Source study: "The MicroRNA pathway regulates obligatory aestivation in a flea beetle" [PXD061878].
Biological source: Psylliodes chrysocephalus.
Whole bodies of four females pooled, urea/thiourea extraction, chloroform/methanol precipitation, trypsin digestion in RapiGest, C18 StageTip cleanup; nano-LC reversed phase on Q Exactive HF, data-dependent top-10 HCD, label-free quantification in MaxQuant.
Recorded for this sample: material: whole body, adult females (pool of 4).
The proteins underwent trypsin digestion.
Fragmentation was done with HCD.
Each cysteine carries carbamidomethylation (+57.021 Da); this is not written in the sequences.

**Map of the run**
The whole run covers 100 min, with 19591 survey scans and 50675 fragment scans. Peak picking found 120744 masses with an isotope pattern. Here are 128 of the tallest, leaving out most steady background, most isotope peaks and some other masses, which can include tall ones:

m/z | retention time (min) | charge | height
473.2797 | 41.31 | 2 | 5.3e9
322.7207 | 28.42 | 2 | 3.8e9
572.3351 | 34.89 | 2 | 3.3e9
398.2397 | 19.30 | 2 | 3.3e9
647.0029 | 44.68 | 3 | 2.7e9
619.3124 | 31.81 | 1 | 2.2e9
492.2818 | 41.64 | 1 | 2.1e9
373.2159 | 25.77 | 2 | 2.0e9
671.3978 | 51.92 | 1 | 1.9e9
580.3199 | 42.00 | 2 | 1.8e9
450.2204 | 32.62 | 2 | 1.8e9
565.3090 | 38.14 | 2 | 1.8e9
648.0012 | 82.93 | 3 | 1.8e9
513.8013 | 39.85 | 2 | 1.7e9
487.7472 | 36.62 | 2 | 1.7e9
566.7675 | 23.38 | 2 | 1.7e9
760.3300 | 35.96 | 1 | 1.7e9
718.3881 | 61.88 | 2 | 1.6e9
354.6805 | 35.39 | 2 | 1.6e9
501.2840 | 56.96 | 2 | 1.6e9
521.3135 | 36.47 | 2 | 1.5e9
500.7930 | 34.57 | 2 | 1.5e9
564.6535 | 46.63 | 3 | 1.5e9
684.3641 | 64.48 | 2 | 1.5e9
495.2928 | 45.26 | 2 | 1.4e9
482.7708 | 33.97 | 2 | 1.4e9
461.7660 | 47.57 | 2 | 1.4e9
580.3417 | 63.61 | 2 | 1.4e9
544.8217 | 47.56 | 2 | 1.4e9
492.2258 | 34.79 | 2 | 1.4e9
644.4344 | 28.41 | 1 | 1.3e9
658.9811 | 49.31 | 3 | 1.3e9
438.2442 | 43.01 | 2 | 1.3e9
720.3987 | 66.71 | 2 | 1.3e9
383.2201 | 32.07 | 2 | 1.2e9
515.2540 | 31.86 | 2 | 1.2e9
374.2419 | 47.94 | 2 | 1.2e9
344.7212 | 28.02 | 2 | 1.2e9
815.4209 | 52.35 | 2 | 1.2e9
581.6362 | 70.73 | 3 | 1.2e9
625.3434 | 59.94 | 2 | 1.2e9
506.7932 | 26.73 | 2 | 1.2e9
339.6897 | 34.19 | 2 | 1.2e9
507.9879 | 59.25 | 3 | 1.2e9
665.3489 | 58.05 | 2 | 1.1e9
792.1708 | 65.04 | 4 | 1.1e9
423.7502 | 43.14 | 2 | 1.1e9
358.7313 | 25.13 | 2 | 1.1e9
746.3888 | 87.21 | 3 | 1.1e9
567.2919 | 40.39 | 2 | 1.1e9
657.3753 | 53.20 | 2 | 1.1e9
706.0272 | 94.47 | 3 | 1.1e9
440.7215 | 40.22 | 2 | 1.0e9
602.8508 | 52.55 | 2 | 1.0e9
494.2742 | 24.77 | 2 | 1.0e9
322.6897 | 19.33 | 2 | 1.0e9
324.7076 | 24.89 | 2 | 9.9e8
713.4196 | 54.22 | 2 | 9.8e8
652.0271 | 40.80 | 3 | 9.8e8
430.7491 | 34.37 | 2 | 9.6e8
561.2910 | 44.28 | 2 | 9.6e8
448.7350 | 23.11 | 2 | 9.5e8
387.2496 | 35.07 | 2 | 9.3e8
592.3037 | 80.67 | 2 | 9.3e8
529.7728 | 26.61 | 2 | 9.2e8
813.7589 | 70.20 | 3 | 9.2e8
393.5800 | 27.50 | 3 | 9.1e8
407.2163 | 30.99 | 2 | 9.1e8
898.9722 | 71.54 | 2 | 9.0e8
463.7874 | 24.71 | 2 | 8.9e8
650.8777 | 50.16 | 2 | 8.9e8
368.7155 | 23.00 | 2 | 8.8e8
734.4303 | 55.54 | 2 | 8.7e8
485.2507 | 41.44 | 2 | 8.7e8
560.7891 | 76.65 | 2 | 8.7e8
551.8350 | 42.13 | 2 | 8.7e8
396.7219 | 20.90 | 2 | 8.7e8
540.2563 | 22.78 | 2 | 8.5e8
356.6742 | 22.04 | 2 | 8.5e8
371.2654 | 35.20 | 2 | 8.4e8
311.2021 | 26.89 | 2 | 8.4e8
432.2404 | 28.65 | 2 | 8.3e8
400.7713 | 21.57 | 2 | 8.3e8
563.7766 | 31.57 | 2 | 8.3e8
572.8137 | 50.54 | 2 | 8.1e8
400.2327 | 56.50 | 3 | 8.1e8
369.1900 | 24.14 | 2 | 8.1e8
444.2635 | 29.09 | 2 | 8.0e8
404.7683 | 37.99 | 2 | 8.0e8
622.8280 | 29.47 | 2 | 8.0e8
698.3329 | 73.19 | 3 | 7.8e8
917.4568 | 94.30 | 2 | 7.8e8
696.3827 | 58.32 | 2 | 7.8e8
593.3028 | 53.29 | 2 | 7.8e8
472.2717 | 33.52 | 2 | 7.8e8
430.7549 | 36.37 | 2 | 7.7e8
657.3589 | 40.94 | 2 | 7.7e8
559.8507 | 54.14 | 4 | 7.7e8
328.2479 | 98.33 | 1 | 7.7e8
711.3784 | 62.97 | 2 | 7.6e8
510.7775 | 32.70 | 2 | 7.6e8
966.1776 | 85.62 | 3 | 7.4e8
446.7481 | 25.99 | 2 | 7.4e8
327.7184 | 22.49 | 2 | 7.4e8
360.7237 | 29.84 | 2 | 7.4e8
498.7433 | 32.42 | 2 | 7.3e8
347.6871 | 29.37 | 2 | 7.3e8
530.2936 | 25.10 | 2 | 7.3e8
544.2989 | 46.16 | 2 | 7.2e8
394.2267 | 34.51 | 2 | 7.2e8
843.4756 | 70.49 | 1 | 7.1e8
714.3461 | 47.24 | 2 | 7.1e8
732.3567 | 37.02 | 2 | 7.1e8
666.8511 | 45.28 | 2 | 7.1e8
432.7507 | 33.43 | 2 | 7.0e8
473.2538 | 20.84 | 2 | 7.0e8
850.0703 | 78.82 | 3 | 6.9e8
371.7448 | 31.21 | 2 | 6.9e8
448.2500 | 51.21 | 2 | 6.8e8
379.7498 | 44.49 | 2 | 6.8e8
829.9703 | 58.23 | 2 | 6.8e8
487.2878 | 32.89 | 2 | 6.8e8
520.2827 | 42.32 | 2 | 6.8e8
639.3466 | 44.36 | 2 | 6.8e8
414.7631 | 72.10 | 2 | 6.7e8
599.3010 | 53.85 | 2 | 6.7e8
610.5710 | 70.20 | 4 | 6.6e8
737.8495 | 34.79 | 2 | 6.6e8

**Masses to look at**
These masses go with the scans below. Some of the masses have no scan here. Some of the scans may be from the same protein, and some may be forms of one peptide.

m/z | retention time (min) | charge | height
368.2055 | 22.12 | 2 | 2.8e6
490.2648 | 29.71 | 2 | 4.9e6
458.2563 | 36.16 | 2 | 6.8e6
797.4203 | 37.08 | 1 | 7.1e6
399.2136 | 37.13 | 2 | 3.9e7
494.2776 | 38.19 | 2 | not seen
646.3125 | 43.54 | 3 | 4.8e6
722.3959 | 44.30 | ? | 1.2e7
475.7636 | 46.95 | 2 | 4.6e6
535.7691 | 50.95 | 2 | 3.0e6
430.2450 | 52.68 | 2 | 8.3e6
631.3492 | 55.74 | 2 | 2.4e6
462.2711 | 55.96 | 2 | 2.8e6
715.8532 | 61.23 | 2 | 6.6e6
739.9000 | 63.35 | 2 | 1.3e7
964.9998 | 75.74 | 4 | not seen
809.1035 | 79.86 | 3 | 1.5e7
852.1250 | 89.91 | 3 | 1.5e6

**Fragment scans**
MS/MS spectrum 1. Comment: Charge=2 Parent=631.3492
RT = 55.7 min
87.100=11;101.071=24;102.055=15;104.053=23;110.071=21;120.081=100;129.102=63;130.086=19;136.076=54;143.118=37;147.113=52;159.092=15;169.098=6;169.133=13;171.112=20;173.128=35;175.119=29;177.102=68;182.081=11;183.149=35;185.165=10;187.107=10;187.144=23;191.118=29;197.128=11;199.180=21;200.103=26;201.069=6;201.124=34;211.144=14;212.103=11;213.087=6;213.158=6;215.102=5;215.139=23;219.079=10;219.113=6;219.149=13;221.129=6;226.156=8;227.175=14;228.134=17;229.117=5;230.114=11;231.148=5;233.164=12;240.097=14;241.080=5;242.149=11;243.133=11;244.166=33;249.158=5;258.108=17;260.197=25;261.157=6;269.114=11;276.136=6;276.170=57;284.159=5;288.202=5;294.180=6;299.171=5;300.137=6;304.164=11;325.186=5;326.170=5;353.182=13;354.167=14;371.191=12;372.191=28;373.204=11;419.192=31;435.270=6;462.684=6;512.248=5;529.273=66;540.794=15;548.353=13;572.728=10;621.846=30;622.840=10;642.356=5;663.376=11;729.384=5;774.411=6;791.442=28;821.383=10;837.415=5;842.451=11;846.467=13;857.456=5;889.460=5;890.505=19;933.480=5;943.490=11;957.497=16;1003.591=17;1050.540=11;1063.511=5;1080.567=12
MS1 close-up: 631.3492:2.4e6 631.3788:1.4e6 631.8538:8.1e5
Suggested sequence: QELVQDIFIR via the M+1 peak (99%)
Source protein: RAVE complex protein Rav1 C-terminal domain-containing protein (PSYICH_LOCUS7139, A0A9P0CXE4)
Fragment annotation: {"F immonium": 120.081, "parent-H2O++": 621.846, "y1+": 175.119, "y6+": 791.442, "a1+": 101.071, "y7+": 890.505, "y8+": 1003.591, "b2+": 258.108, "E immonium": 102.055, "b3-NH3+": 354.167, "b2-H2O+": 240.097, "b3-H2O+": 353.182, "y4+": 548.353, "b3+": 371.191, "a2+": 230.114, "y5+": 663.376, "y6-NH3+": 774.411, "y3+": 435.270, "b2-NH3+": 241.080, "y2+": 288.202}

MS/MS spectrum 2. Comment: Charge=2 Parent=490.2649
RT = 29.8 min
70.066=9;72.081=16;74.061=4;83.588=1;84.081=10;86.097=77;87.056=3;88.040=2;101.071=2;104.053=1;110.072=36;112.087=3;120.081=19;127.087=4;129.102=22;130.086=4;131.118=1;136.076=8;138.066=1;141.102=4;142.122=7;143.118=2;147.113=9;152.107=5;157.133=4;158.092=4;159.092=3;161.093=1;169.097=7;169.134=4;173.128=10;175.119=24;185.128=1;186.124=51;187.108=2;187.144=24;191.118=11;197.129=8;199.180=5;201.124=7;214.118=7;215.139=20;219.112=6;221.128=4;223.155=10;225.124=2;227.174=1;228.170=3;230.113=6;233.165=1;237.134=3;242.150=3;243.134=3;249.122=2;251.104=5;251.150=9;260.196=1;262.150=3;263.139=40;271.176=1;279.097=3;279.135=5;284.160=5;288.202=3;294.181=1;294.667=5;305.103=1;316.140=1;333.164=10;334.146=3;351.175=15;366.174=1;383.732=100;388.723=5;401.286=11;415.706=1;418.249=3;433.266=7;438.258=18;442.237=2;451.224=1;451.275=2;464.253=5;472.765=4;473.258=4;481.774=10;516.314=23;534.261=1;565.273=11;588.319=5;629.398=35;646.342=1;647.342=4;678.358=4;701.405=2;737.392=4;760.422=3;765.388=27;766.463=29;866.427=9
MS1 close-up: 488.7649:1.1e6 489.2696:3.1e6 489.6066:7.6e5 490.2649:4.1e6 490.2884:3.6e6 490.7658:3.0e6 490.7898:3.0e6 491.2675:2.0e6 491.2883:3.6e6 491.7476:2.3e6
Suggested sequence: LTSLNFER (99%)
Source protein: Small ribosomal subunit protein bS16m (PSYICH_LOCUS2457, A0A9P0CLA4)
Fragment annotation: {"L/I immonium": 86.097, "y6+": 765.388, "a2+": 187.144, "y1+": 175.119, "b2+": 215.139, "F immonium": 120.081, "y4+": 565.273, "b2-H2O+": 197.129, "b3-H2O+": 284.160, "y5+": 678.358, "y1-NH3+": 158.092, "T immonium": 74.061, "R-NH3 immonium": 112.087, "N immonium": 87.056, "y3+": 451.224}

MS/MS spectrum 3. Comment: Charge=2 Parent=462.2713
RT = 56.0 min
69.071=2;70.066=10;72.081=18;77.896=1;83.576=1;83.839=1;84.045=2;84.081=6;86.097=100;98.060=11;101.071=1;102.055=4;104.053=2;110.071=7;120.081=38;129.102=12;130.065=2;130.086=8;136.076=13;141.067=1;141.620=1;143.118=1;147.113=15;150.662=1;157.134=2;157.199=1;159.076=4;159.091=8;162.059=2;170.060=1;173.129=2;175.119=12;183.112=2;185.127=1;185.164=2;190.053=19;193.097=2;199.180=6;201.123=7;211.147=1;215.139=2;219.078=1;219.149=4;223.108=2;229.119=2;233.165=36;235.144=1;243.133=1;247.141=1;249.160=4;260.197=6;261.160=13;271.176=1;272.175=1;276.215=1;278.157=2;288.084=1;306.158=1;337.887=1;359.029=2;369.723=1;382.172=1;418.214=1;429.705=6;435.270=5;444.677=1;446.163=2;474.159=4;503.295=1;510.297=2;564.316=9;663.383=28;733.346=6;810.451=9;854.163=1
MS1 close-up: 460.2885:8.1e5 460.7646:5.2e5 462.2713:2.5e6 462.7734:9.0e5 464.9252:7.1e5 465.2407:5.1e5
Suggested sequence: IFVEFLR (70%)
Source protein: Splicing factor 45 (PSYICH_LOCUS5990, A0A9P0GCU4), if the peptide is right
Fragment annotation: {"L/I immonium": 86.097, "F immonium": 120.081, "a2+": 233.165, "y5+": 663.383, "V immonium": 72.081, "b2+": 261.160, "y1+": 175.119, "y4+": 564.316, "y6+": 810.451, "internal VE-CO": 201.123, "y3+": 435.270, "E immonium": 102.055, "E-H2O immonium": 84.045, "internal VE": 229.119, "y2-NH3+": 271.176}

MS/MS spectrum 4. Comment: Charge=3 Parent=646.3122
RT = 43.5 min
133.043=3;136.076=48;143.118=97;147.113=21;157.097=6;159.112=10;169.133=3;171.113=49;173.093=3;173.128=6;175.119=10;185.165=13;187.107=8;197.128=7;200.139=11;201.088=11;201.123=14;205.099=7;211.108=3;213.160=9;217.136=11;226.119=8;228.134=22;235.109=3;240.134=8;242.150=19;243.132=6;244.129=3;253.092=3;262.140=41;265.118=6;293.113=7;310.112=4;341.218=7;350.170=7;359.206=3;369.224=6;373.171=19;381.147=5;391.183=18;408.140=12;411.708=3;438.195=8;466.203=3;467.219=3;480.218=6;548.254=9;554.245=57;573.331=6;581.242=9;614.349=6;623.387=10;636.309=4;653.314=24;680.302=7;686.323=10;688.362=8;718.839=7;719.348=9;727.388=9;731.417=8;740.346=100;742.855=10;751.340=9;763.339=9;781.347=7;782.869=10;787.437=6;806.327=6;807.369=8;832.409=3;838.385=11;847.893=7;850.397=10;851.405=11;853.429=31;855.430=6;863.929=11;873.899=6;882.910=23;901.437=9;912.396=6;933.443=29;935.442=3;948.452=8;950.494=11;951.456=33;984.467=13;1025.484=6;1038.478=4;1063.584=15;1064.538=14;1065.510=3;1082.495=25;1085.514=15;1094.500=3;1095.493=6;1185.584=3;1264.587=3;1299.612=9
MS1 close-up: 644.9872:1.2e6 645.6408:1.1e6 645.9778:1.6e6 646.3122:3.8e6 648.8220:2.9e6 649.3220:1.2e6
Suggested sequence: GLAEAGHDVTMISVYEDK via the M+2 peak (99%)
Source protein: UDP-glucuronosyltransferase (PSYICH_LOCUS963, A0A9P0G785)
Fragment annotation: {"y6+": 740.346, "a2+": 143.118, "y4+": 554.245, "b2+": 171.113, "Y immonium": 136.076, "y2+": 262.140, "b10+": 951.456, "y7+": 853.429, "b10-H2O+": 933.443, "b11+": 1082.495, "y5+": 653.314, "y16++": 882.910, "y1+": 147.113, "y3-H2O+": 373.171, "b3+": 242.150, "y3+": 391.183, "y9+": 1085.514, "internal VT": 201.123, "y8+": 984.467, "internal YED": 408.140, "b9+ isotope": 851.405, "internal AE": 201.088, "y15-H2O++": 838.385, "internal SV-CO": 159.112, "b9+": 850.397, "y14++": 782.869, "b8+": 751.340, "y11+": 1299.612, "internal SV": 187.107, "internal YE": 293.113, "internal SVY": 350.170, "y12++": 718.839, "internal VT-CO": 173.128, "internal YE-CO": 265.118, "y16-H2O++": 873.899, "b7+": 636.309, "internal GHD": 310.112, "y2-H2O+": 244.129, "b13-H2O+": 1264.587, "internal HD": 253.092, "internal AE-CO": 173.093}

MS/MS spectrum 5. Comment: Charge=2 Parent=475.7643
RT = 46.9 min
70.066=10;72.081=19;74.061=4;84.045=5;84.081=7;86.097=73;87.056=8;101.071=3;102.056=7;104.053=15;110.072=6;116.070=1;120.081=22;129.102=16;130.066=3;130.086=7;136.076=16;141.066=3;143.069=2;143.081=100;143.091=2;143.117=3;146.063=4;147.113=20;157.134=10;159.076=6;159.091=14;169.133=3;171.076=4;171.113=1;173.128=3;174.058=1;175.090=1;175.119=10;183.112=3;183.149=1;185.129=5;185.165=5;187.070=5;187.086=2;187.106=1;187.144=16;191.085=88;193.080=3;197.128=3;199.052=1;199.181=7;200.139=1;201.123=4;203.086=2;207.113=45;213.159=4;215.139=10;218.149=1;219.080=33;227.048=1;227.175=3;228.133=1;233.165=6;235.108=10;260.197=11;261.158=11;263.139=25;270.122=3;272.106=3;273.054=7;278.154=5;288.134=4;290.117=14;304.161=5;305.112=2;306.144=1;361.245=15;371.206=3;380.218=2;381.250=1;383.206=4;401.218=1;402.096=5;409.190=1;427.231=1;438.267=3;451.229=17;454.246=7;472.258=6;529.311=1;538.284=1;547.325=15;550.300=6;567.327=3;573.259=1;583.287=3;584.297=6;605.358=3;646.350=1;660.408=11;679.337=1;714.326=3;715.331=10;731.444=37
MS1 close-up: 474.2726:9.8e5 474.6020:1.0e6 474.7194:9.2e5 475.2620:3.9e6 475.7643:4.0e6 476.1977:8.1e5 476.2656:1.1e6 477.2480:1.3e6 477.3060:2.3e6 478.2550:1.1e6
Suggested sequence: SMALWTLK via the M+1 peak (99%)
Source protein: RAVE complex protein Rav1 C-terminal domain-containing protein (PSYICH_LOCUS7139, A0A9P0CXE4)
Fragment annotation: {"a2+": 191.085, "L/I immonium": 86.097, "y6+": 731.444, "b2+": 219.080, "y1+": 147.113, "y1-H2O+": 129.102, "y3+": 361.245, "M immonium": 104.053, "y4+": 547.325, "b3+": 290.117, "W immonium": 159.091, "y5+": 660.408, "y2+": 260.197, "K-NH3 immonium": 84.081, "y1-NH3+": 130.086, "internal ALWT": 472.258, "T immonium": 74.061, "internal LWT-H2O": 383.206, "internal ALW": 371.206, "b3-H2O+": 272.106, "internal LWT": 401.218, "y4-H2O+": 529.311}

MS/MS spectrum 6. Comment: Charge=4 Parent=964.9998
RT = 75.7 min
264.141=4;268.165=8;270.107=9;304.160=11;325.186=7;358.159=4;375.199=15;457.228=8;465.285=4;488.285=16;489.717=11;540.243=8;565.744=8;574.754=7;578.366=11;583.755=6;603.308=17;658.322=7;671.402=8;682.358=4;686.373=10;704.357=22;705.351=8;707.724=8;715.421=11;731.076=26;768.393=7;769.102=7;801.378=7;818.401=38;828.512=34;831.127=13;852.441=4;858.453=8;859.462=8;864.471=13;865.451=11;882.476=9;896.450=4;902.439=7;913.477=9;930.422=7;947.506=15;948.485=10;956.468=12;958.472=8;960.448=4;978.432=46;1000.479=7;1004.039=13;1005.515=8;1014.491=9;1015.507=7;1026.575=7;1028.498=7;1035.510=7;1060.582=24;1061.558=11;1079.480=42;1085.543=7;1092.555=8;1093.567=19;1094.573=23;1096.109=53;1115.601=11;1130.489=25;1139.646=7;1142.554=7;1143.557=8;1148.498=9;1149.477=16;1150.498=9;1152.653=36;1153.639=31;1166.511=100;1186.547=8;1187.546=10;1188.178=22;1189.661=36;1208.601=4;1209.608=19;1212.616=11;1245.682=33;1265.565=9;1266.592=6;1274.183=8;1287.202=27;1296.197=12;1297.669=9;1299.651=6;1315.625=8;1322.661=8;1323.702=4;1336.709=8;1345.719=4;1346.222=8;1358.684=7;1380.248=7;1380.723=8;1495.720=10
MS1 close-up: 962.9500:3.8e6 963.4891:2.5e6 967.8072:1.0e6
Suggested sequence: LLTHIHLPGLSSLDQMHLLALADTVSTCNTDLAER via the M+1 peak (99%)
Source protein: RAVE complex protein Rav1 C-terminal domain-containing protein (PSYICH_LOCUS7139, A0A9P0CXE4)
Fragment annotation: {"y10+": 1166.511, "b20++": 1096.109, "y8+": 978.432, "y9+": 1079.480, "y7+": 818.401, "b21++": 1152.653, "b7+": 828.512, "b23++": 1245.682, "b24-H2O++": 1287.202, "b20+++": 731.076, "b19++": 1060.582, "b22++": 1188.178, "y6+": 704.357, "y5+": 603.308, "y4+": 488.285, "y10-NH3+": 1149.477, "b17++": 947.506, "y3+": 375.199, "b18++": 1004.039, "b24+++": 864.471, "b24++": 1296.197, "y2+": 304.160, "y8++": 489.717, "b6+": 715.421, "b5+": 578.366, "y10-H2O+": 1148.498, "y11+": 1265.565, "b25-H2O++": 1336.709, "b26-NH3++": 1380.723, "y9++": 540.243, "b25++ isotope": 1346.222, "internal LPG": 268.165, "y7-NH3+": 801.378, "y10-H2O++": 574.754, "b26-H2O++": 1380.248, "y10++": 583.755, "b25++": 1345.719, "b4+": 465.285}

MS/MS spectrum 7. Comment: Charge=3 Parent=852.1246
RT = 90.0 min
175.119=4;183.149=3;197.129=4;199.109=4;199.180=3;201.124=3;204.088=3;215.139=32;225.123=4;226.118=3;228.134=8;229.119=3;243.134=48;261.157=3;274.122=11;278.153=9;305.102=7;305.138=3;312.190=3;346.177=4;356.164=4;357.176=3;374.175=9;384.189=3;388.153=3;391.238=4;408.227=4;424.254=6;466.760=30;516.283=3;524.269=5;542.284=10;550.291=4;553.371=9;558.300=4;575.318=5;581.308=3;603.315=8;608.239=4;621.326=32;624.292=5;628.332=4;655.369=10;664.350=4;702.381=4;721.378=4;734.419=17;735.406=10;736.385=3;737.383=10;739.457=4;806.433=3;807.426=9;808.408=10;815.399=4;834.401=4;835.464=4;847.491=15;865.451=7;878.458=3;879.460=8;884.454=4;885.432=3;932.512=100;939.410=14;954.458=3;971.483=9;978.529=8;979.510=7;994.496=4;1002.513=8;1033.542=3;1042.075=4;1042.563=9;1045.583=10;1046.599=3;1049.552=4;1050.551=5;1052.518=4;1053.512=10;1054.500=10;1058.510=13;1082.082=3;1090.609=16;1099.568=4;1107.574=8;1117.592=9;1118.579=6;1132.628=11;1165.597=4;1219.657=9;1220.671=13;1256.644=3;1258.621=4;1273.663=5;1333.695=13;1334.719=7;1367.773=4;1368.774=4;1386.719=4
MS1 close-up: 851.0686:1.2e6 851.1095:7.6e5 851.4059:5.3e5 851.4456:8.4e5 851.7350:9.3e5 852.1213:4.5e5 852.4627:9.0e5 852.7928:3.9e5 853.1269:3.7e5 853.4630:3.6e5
Suggested sequence: EIMPPPTLDLLNSSLPTITEIMK via the M+1 peak (99%)
Source protein: Splicing factor 45 (PSYICH_LOCUS5990, A0A9P0GCU4)
Fragment annotation: {"y8+": 932.512, "b2+": 243.134, "a2+": 215.139, "y5+": 621.326, "y8++": 466.760, "y6+": 734.419, "y20++": 1090.609, "y12+": 1333.695, "b11+": 1220.671, "y10+": 1132.628, "internal PTITEI": 655.369, "internal PTITE": 542.284, "y9+": 1045.583, "y11+": 1219.657, "y2+": 278.153, "b3+": 374.175, "internal LN": 228.134, "b8+": 879.460, "y5-H2O+": 603.315, "b10+": 1107.574, "b12+": 1334.719, "internal PPTLD": 524.269, "b2-H2O+": 225.123, "y3+": 391.238, "y19++": 1042.075, "b9+": 994.496, "b3-H2O+": 356.164, "internal PT": 199.109, "y7+": 835.464, "y10-NH3++": 558.300, "a3+": 346.177, "internal PTL": 312.190, "internal SL": 201.124, "internal LD": 229.119, "y19-NH3++": 1033.542, "y20-NH3++": 1082.082}

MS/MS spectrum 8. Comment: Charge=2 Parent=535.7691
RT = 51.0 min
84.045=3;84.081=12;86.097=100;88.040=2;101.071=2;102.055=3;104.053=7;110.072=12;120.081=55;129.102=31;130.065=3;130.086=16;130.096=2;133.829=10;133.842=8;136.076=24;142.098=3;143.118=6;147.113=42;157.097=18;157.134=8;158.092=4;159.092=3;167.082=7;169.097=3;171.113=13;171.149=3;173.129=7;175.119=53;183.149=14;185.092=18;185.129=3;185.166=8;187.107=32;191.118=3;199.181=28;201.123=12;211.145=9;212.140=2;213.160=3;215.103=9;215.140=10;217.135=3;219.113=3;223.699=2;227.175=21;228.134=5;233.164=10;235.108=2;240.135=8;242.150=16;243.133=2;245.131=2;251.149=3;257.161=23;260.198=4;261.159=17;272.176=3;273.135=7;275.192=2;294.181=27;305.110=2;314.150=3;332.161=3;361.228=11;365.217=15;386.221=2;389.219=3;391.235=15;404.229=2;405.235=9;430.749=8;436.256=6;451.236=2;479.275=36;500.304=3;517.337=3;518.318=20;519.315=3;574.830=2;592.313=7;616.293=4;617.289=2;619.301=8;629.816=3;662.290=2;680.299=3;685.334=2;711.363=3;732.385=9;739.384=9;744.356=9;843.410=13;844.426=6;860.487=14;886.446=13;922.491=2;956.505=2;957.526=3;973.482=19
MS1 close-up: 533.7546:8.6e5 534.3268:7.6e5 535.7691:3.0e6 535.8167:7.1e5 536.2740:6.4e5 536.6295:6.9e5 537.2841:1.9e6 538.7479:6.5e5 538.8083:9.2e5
Suggested sequence: PSFFSNPFK (99%)
Source protein: UDP-glucuronosyltransferase (PSYICH_LOCUS963, A0A9P0G785)
Fragment annotation: {"F immonium": 120.081, "y1+": 147.113, "y1-H2O+": 129.102, "y2+": 294.181, "y8+": 973.482, "a2+": 157.097, "b2+": 185.092, "y1-NH3+": 130.086, "y3+": 391.235, "y7+": 886.446, "K-NH3 immonium": 84.081, "y6+": 739.384, "y5+": 592.313, "b2-H2O+": 167.082, "b3+": 332.161, "b3-H2O+": 314.150, "b6+": 680.299, "b6-H2O+": 662.290}

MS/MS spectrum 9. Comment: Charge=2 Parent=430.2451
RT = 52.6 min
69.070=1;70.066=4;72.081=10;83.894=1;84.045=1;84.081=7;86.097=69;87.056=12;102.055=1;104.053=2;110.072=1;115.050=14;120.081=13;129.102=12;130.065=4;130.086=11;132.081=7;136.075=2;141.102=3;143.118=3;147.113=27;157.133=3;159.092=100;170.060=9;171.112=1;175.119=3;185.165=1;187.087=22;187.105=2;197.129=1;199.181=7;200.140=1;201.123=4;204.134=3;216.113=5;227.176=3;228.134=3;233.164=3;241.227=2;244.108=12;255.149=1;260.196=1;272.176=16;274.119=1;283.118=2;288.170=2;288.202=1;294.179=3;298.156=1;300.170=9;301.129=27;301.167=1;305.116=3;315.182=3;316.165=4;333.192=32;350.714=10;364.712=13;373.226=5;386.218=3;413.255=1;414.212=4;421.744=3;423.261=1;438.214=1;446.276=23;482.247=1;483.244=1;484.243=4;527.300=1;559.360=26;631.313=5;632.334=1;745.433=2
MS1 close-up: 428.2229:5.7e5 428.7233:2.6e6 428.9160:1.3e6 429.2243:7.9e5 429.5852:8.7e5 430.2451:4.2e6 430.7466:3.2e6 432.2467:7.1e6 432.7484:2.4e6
Suggested sequence: GGWILWK (99%)
Source protein: Transmembrane protein 208 (PSYICH_LOCUS1288, A0A9P0CGQ2)
Fragment annotation: {"W immonium": 159.092, "L/I immonium": 86.097, "y2+": 333.192, "y1+": 147.113, "b3+": 301.129, "y4+": 559.360, "y3+": 446.276, "internal WI-CO": 272.176, "b2+": 115.050, "y5-NH3++": 364.712, "internal GW": 244.108, "y1-H2O+": 129.102, "a2+": 87.056, "y1-NH3+": 130.086, "internal WI": 300.170, "K-NH3 immonium": 84.081, "internal IL-CO": 199.181, "y5++": 373.226, "internal GW-CO": 216.113, "b4+": 414.212, "y2-NH3+": 316.165, "internal IL": 227.176, "y2-H2O+": 315.182, "a4+": 386.218, "b3-H2O+": 283.118, "y5+": 745.433, "internal WIL": 413.255, "b5+": 527.300}

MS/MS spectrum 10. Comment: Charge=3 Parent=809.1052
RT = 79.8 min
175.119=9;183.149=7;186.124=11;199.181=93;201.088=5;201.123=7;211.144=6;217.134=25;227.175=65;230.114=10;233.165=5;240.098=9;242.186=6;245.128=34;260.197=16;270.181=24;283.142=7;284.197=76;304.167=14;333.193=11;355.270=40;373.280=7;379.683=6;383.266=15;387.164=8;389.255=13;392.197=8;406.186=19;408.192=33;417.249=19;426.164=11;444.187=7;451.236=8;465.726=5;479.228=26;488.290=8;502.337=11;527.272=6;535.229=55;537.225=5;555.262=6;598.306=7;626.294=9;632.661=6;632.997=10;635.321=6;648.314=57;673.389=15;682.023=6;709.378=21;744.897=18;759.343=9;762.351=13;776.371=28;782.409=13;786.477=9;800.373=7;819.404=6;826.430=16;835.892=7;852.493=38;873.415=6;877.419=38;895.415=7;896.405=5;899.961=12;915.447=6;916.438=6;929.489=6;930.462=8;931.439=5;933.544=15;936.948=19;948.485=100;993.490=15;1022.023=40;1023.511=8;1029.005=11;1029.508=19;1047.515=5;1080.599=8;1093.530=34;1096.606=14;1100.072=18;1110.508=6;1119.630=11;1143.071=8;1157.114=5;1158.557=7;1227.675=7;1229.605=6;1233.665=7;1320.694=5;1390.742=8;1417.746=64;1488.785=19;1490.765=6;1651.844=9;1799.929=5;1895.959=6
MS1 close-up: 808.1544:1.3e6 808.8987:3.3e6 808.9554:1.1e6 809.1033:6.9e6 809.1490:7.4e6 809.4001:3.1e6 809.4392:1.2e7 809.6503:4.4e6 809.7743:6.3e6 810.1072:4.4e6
Suggested sequence: ILGVFPFYAPSHYFLGNELLK (99%)
Source protein: UDP-glucuronosyltransferase (PSYICH_LOCUS963, A0A9P0G785)
Fragment annotation: {"y16++": 948.485, "a2+": 199.181, "b3+": 284.197, "b2+": 227.175, "y12+": 1417.746, "internal SHYF": 535.229, "y3-H2O+": 355.270, "y17++": 1022.023, "internal FP": 245.128, "internal PFY": 408.192, "internal PFYA": 479.228, "internal FP-CO": 217.134, "internal LGV": 270.181, "y12++": 709.378, "internal LGVF": 417.249, "y13+": 1488.785, "y13++": 744.897, "y19++": 1100.072, "y2+": 260.197, "y14++": 826.430, "y6+": 673.389, "b4+": 383.266, "y8+": 933.544, "y9+": 1096.606, "internal GVF": 304.167, "y15++": 899.961, "y7+": 786.477, "y14+": 1651.844, "internal FPF": 392.197, "y10+": 1233.665, "y3+": 373.280, "internal FPFY": 555.262, "y16+": 1895.959, "y2-H2O+": 242.186, "y11+": 1320.694}
Probably co-isolated: LIYFDLPGLAEPIR [z=2] - y1+ 175.119, y8+ 852.493, y10+ 1080.599, y11+ 1227.675, y12+ 1390.742

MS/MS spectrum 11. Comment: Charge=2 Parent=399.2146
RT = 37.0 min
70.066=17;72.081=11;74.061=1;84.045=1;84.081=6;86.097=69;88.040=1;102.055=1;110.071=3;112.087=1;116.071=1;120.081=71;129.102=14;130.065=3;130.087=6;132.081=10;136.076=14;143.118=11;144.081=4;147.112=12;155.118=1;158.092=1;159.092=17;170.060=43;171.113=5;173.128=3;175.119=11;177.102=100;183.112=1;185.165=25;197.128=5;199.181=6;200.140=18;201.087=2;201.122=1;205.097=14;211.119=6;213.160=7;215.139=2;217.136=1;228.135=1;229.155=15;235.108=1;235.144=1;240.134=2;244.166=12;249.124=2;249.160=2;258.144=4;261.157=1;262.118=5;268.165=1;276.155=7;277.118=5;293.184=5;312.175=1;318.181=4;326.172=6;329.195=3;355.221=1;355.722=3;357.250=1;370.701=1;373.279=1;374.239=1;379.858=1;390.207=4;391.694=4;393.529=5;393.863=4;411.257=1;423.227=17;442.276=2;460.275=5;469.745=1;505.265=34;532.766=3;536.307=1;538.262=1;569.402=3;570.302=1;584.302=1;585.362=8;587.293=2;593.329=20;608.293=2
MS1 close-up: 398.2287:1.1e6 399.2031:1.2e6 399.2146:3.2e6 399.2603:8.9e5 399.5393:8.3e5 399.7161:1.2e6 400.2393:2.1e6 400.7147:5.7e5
Suggested sequence: GFGIFEK (99%)
Source protein: vitamin-K-epoxide reductase (warfarin-sensitive) (PSYICH_LOCUS10483, A0A9P0CV69)
Fragment annotation: {"a2+": 177.102, "F immonium": 120.081, "L/I immonium": 86.097, "y5+": 593.329, "y3+": 423.227, "b2+": 205.097, "y1-H2O+": 129.102, "y1+": 147.112, "internal GI-CO": 143.118, "y2+": 276.155, "K-NH3 immonium": 84.081, "y1-NH3+": 130.087, "internal GI": 171.113, "internal FE": 277.118, "b3+": 262.118, "internal FGI": 318.181, "y2-H2O+": 258.144, "parent-H2O++": 390.207, "internal FE-CO": 249.124, "y6++": 370.701, "y4+": 536.307, "internal IF": 261.157, "E-H2O immonium": 84.045, "E immonium": 102.055}

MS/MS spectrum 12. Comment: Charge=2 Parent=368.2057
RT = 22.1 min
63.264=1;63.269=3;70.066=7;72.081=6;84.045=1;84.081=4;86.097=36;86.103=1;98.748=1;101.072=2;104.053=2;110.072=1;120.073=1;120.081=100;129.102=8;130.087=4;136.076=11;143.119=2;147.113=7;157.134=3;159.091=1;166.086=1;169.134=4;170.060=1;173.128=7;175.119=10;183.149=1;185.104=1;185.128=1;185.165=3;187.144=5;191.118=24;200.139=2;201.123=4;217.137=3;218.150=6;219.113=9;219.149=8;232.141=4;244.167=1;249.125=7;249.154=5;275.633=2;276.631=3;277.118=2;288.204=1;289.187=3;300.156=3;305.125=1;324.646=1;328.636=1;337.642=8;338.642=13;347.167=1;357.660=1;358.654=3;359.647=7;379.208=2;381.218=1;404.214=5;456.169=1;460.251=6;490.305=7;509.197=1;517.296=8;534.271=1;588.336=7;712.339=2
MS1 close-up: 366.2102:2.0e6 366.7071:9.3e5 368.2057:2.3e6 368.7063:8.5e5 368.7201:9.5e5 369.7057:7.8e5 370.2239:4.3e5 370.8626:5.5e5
Suggested sequence: FAIDAAK (99%)
Source protein: RAVE complex protein Rav1 C-terminal domain-containing protein (PSYICH_LOCUS7139, A0A9P0CXE4)
Fragment annotation: {"F immonium": 120.081, "L/I immonium": 86.097, "a2+": 191.118, "b2+": 219.113, "y5+": 517.296, "y1-H2O+": 129.102, "y1+": 147.113, "y6+": 588.336, "y2+": 218.150, "y4+": 404.214, "K-NH3 immonium": 84.081, "y1-NH3+": 130.087, "y2-NH3+": 201.123, "internal AI-CO": 157.134, "y3+": 289.187, "internal AID": 300.156, "y2-H2O+": 200.139, "internal AI": 185.128}

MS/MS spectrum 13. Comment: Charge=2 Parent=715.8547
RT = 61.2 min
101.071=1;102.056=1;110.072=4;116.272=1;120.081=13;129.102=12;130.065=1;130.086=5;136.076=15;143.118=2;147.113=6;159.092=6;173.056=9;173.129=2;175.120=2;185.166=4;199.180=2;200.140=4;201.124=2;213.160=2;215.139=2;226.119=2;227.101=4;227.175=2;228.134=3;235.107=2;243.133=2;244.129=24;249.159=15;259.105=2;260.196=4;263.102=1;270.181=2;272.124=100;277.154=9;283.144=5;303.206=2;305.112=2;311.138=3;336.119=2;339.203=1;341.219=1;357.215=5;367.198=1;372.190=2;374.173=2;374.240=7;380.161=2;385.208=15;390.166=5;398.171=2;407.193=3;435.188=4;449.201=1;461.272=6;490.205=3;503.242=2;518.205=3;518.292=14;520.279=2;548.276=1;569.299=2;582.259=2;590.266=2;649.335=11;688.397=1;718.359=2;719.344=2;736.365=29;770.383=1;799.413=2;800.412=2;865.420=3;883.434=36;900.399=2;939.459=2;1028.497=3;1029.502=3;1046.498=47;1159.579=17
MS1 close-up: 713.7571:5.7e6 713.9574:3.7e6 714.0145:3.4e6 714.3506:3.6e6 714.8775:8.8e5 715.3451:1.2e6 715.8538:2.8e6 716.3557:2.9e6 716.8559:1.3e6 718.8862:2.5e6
Suggested sequence: DGVIYFSMGSNLK (99%)
Source protein: UDP-glucuronosyltransferase (PSYICH_LOCUS963, A0A9P0G785)
Fragment annotation: {"b3+": 272.124, "y9+": 1046.498, "y8+": 883.434, "y7+": 736.365, "a3+": 244.129, "y10+": 1159.579, "Y immonium": 136.076, "b4+": 385.208, "internal IY-CO": 249.159, "y5+": 518.292, "F immonium": 120.081, "y1-H2O+": 129.102, "y6+": 649.335, "internal IY": 277.154, "b2+": 173.056, "y3+": 374.240, "y1+": 147.113, "y4+": 461.272, "internal YF-CO": 283.144, "y3-NH3+": 357.215, "y1-NH3+": 130.086, "y2+": 260.196, "internal VI-CO": 185.166, "internal NL-CO": 200.140, "y9-H2O+ isotope": 1029.502, "y9-H2O+": 1028.497, "internal NL": 228.134, "internal YF": 311.138, "y8-H2O+": 865.420, "internal GVI": 270.181, "a5+": 520.279, "internal YFS": 398.171, "y7-NH3+": 719.344, "y7-H2O+": 718.359, "internal YFS-H2O": 380.161, "internal FS": 235.107, "internal GSNL": 372.190, "internal VI": 213.160, "internal GSN": 259.105, "b5+": 548.276, "b4-H2O+": 367.198}

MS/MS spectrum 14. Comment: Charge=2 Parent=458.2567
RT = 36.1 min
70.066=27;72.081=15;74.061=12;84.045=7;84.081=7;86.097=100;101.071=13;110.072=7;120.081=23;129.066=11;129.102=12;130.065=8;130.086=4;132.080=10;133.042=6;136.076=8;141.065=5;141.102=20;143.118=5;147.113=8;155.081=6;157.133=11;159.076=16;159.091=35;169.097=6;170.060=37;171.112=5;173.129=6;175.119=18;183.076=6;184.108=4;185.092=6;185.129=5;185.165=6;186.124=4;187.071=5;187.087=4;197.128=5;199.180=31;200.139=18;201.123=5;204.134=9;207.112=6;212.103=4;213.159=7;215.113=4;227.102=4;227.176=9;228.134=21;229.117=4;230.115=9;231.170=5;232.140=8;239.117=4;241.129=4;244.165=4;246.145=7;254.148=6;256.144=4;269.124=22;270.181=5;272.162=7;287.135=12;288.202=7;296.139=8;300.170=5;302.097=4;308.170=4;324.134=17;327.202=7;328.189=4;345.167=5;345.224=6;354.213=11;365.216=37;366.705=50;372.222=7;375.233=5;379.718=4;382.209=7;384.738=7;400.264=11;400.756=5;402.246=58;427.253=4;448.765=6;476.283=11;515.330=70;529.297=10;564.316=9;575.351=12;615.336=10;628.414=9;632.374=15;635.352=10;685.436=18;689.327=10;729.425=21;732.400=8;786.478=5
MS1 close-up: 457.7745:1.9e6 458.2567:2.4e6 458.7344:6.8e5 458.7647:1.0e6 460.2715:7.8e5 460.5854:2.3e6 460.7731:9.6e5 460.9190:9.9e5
Suggested sequence: WPGVTSLR (99%)
Source protein: RAVE complex protein Rav1 C-terminal domain-containing protein (PSYICH_LOCUS7139, A0A9P0CXE4)
Fragment annotation: {"L/I immonium": 86.097, "y7++": 365.216, "W immonium": 159.091, "P immonium": 70.066, "y7+": 729.425, "y1+": 175.119, "V immonium": 72.081, "y6+": 632.374, "y5+": 575.351, "T immonium": 74.061, "y4+": 476.283, "y2+": 288.202, "internal PGV": 254.148, "y3+": 375.233, "a2+": 256.144}
Probably co-isolated: GATGILGLGR [z=2] - b2+ 129.066, b3+ 230.115, y2+ 232.140, b4+ 287.135, y3+ 345.224, y4+ 402.246, y5+ 515.330, y6+ 628.414, y7+ 685.436, y8+ 786.478

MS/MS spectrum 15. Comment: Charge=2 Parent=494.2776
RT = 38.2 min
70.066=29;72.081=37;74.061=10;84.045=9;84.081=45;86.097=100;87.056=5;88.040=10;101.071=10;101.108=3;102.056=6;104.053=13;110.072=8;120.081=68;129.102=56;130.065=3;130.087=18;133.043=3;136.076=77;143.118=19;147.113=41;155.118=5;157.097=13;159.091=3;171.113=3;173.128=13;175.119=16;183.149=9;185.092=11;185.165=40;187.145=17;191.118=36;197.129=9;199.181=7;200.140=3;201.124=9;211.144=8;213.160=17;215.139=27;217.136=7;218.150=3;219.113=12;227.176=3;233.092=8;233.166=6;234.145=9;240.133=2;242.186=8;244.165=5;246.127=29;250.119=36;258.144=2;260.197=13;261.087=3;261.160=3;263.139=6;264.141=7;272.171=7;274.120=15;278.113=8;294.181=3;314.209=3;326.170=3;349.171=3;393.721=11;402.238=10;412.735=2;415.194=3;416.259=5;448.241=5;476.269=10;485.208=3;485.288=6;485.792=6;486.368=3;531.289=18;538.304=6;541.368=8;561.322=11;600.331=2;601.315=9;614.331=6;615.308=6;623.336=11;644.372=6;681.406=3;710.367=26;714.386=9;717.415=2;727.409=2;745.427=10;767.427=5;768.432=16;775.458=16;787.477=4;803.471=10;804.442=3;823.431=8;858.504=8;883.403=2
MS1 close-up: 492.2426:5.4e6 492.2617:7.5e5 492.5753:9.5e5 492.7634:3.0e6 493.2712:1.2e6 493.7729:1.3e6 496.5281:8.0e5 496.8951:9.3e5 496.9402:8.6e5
Suggested sequence: ELTLDQLR (99%)
Source protein: Glycerophosphocholine phosphodiesterase (PSYICH_LOCUS9304, A0A9P0D2H3)
Fragment annotation: {"L/I immonium": 86.097, "a2+": 215.139, "y4+": 531.289, "y1+": 175.119, "Q immonium": 101.071, "D immonium": 88.040, "T immonium": 74.061, "y6+": 745.427, "E-H2O immonium": 84.045, "y7+": 858.504, "y5+": 644.372, "a1+": 102.056, "y3+": 416.259, "b3-H2O+": 326.170, "y6-H2O+": 727.409}

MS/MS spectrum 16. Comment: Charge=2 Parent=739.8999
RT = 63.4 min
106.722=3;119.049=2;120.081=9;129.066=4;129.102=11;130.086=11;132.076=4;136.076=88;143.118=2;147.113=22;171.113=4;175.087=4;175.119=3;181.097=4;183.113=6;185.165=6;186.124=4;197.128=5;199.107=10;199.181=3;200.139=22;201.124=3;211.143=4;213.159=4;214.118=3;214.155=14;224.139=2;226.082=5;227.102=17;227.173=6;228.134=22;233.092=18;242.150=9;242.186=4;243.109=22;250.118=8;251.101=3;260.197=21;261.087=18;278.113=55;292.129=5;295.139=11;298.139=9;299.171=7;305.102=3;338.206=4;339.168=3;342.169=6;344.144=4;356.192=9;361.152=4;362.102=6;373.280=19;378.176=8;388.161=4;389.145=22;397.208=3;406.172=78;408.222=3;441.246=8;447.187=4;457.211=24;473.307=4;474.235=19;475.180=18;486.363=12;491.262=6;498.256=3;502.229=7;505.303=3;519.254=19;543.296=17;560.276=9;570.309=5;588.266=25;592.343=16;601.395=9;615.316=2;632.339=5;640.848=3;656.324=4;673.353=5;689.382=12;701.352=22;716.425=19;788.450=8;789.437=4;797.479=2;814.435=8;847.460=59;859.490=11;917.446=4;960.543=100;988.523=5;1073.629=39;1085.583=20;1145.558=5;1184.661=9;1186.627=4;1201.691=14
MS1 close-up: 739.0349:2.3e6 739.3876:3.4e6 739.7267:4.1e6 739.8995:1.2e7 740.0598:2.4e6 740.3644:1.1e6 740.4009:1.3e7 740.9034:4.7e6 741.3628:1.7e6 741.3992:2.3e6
Suggested sequence: YNQIIMDDIILK (99%)
Source protein: UDP-glucuronosyltransferase (PSYICH_LOCUS963, A0A9P0G785)
Fragment annotation: {"y8+": 960.543, "Y immonium": 136.076, "b3+": 406.172, "y7+": 847.460, "b2+": 278.113, "y9+": 1073.629, "internal NQ": 243.109, "b3-NH3+": 389.145, "y1+": 147.113, "y2+": 260.197, "b4+": 519.254, "y3+": 373.280, "y6+": 716.425, "b2-NH3+": 261.087, "y10-H2O++": 592.343, "internal QI-CO": 214.155, "y10+": 1201.691, "y4+": 486.363, "y1-NH3+": 130.086, "y1-H2O+": 129.102, "internal NQI": 356.192, "internal QI": 242.150, "y10-NH3+": 1184.661, "y5+": 601.395, "a2+": 250.118, "a3+": 378.176, "b4-NH3+": 502.229, "internal MDD": 362.102, "a4+": 491.262, "b5+": 632.339, "internal DDI": 344.144, "b3-H2O+": 388.161, "y2-H2O+": 242.186, "b5-NH3+": 615.316}

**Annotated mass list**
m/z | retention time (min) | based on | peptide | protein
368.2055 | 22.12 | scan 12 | FAIDAAK | RAVE complex protein Rav1 C-terminal domain-containing protein (A0A9P0CXE4)
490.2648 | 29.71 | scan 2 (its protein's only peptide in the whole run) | LTSLNFER | Small ribosomal subunit protein bS16m (A0A9P0CLA4) (rests on one peptide)
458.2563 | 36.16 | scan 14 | WPGVTSLR | RAVE complex protein Rav1 C-terminal domain-containing protein (A0A9P0CXE4)
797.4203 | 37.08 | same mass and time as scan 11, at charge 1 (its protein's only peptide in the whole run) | GFGIFEK | vitamin-K-epoxide reductase (warfarin-sensitive) (A0A9P0CV69) (rests on one peptide)
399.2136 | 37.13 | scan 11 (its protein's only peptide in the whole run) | GFGIFEK | vitamin-K-epoxide reductase (warfarin-sensitive) (A0A9P0CV69) (rests on one peptide)
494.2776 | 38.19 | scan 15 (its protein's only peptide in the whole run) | ELTLDQLR | Glycerophosphocholine phosphodiesterase (A0A9P0D2H3) (rests on one peptide)
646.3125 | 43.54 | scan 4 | GLAEAGHDVTMISVYEDK via the M+2 peak | UDP-glucuronosyltransferase (A0A9P0G785)
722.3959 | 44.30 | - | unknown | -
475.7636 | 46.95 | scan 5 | SMALWTLK via the M+1 peak | RAVE complex protein Rav1 C-terminal domain-containing protein (A0A9P0CXE4)
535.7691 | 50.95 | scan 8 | PSFFSNPFK | UDP-glucuronosyltransferase (A0A9P0G785)
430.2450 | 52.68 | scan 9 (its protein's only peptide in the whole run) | GGWILWK | Transmembrane protein 208 (A0A9P0CGQ2) (rests on one peptide)
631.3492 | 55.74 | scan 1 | QELVQDIFIR via the M+1 peak | RAVE complex protein Rav1 C-terminal domain-containing protein (A0A9P0CXE4)
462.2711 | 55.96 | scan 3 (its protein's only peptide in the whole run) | IFVEFLR (uncertain) | Splicing factor 45 (A0A9P0GCU4), if the peptide is right (rests on one peptide)
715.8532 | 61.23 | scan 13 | DGVIYFSMGSNLK | UDP-glucuronosyltransferase (A0A9P0G785)
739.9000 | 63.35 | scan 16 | YNQIIMDDIILK | UDP-glucuronosyltransferase (A0A9P0G785)
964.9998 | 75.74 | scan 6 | LLTHIHLPGLSSLDQMHLLALADTVSTCNTDLAER via the M+1 peak | RAVE complex protein Rav1 C-terminal domain-containing protein (A0A9P0CXE4)
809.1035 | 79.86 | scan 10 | ILGVFPFYAPSHYFLGNELLK | UDP-glucuronosyltransferase (A0A9P0G785)
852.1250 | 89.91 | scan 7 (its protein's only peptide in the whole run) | EIMPPPTLDLLNSSLPTITEIMK via the M+1 peak | Splicing factor 45 (A0A9P0GCU4) (rests on one peptide)

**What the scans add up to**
- Scans 1, 5, 6, 12 and 14: 5 peptides of RAVE complex protein Rav1 C-terminal domain-containing protein (PSYICH_LOCUS7139, A0A9P0CXE4). These scans cover residues 1504-1545, 1799-1806, 2292-2299 and 2602-2611 of its 3015 residues.
- Scans 4, 8, 10, 13 and 16: 5 peptides of UDP-glucuronosyltransferase (PSYICH_LOCUS963, A0A9P0G785). These scans cover residues 26-64, 72-83, 101-109 and 297-309 of its 530 residues.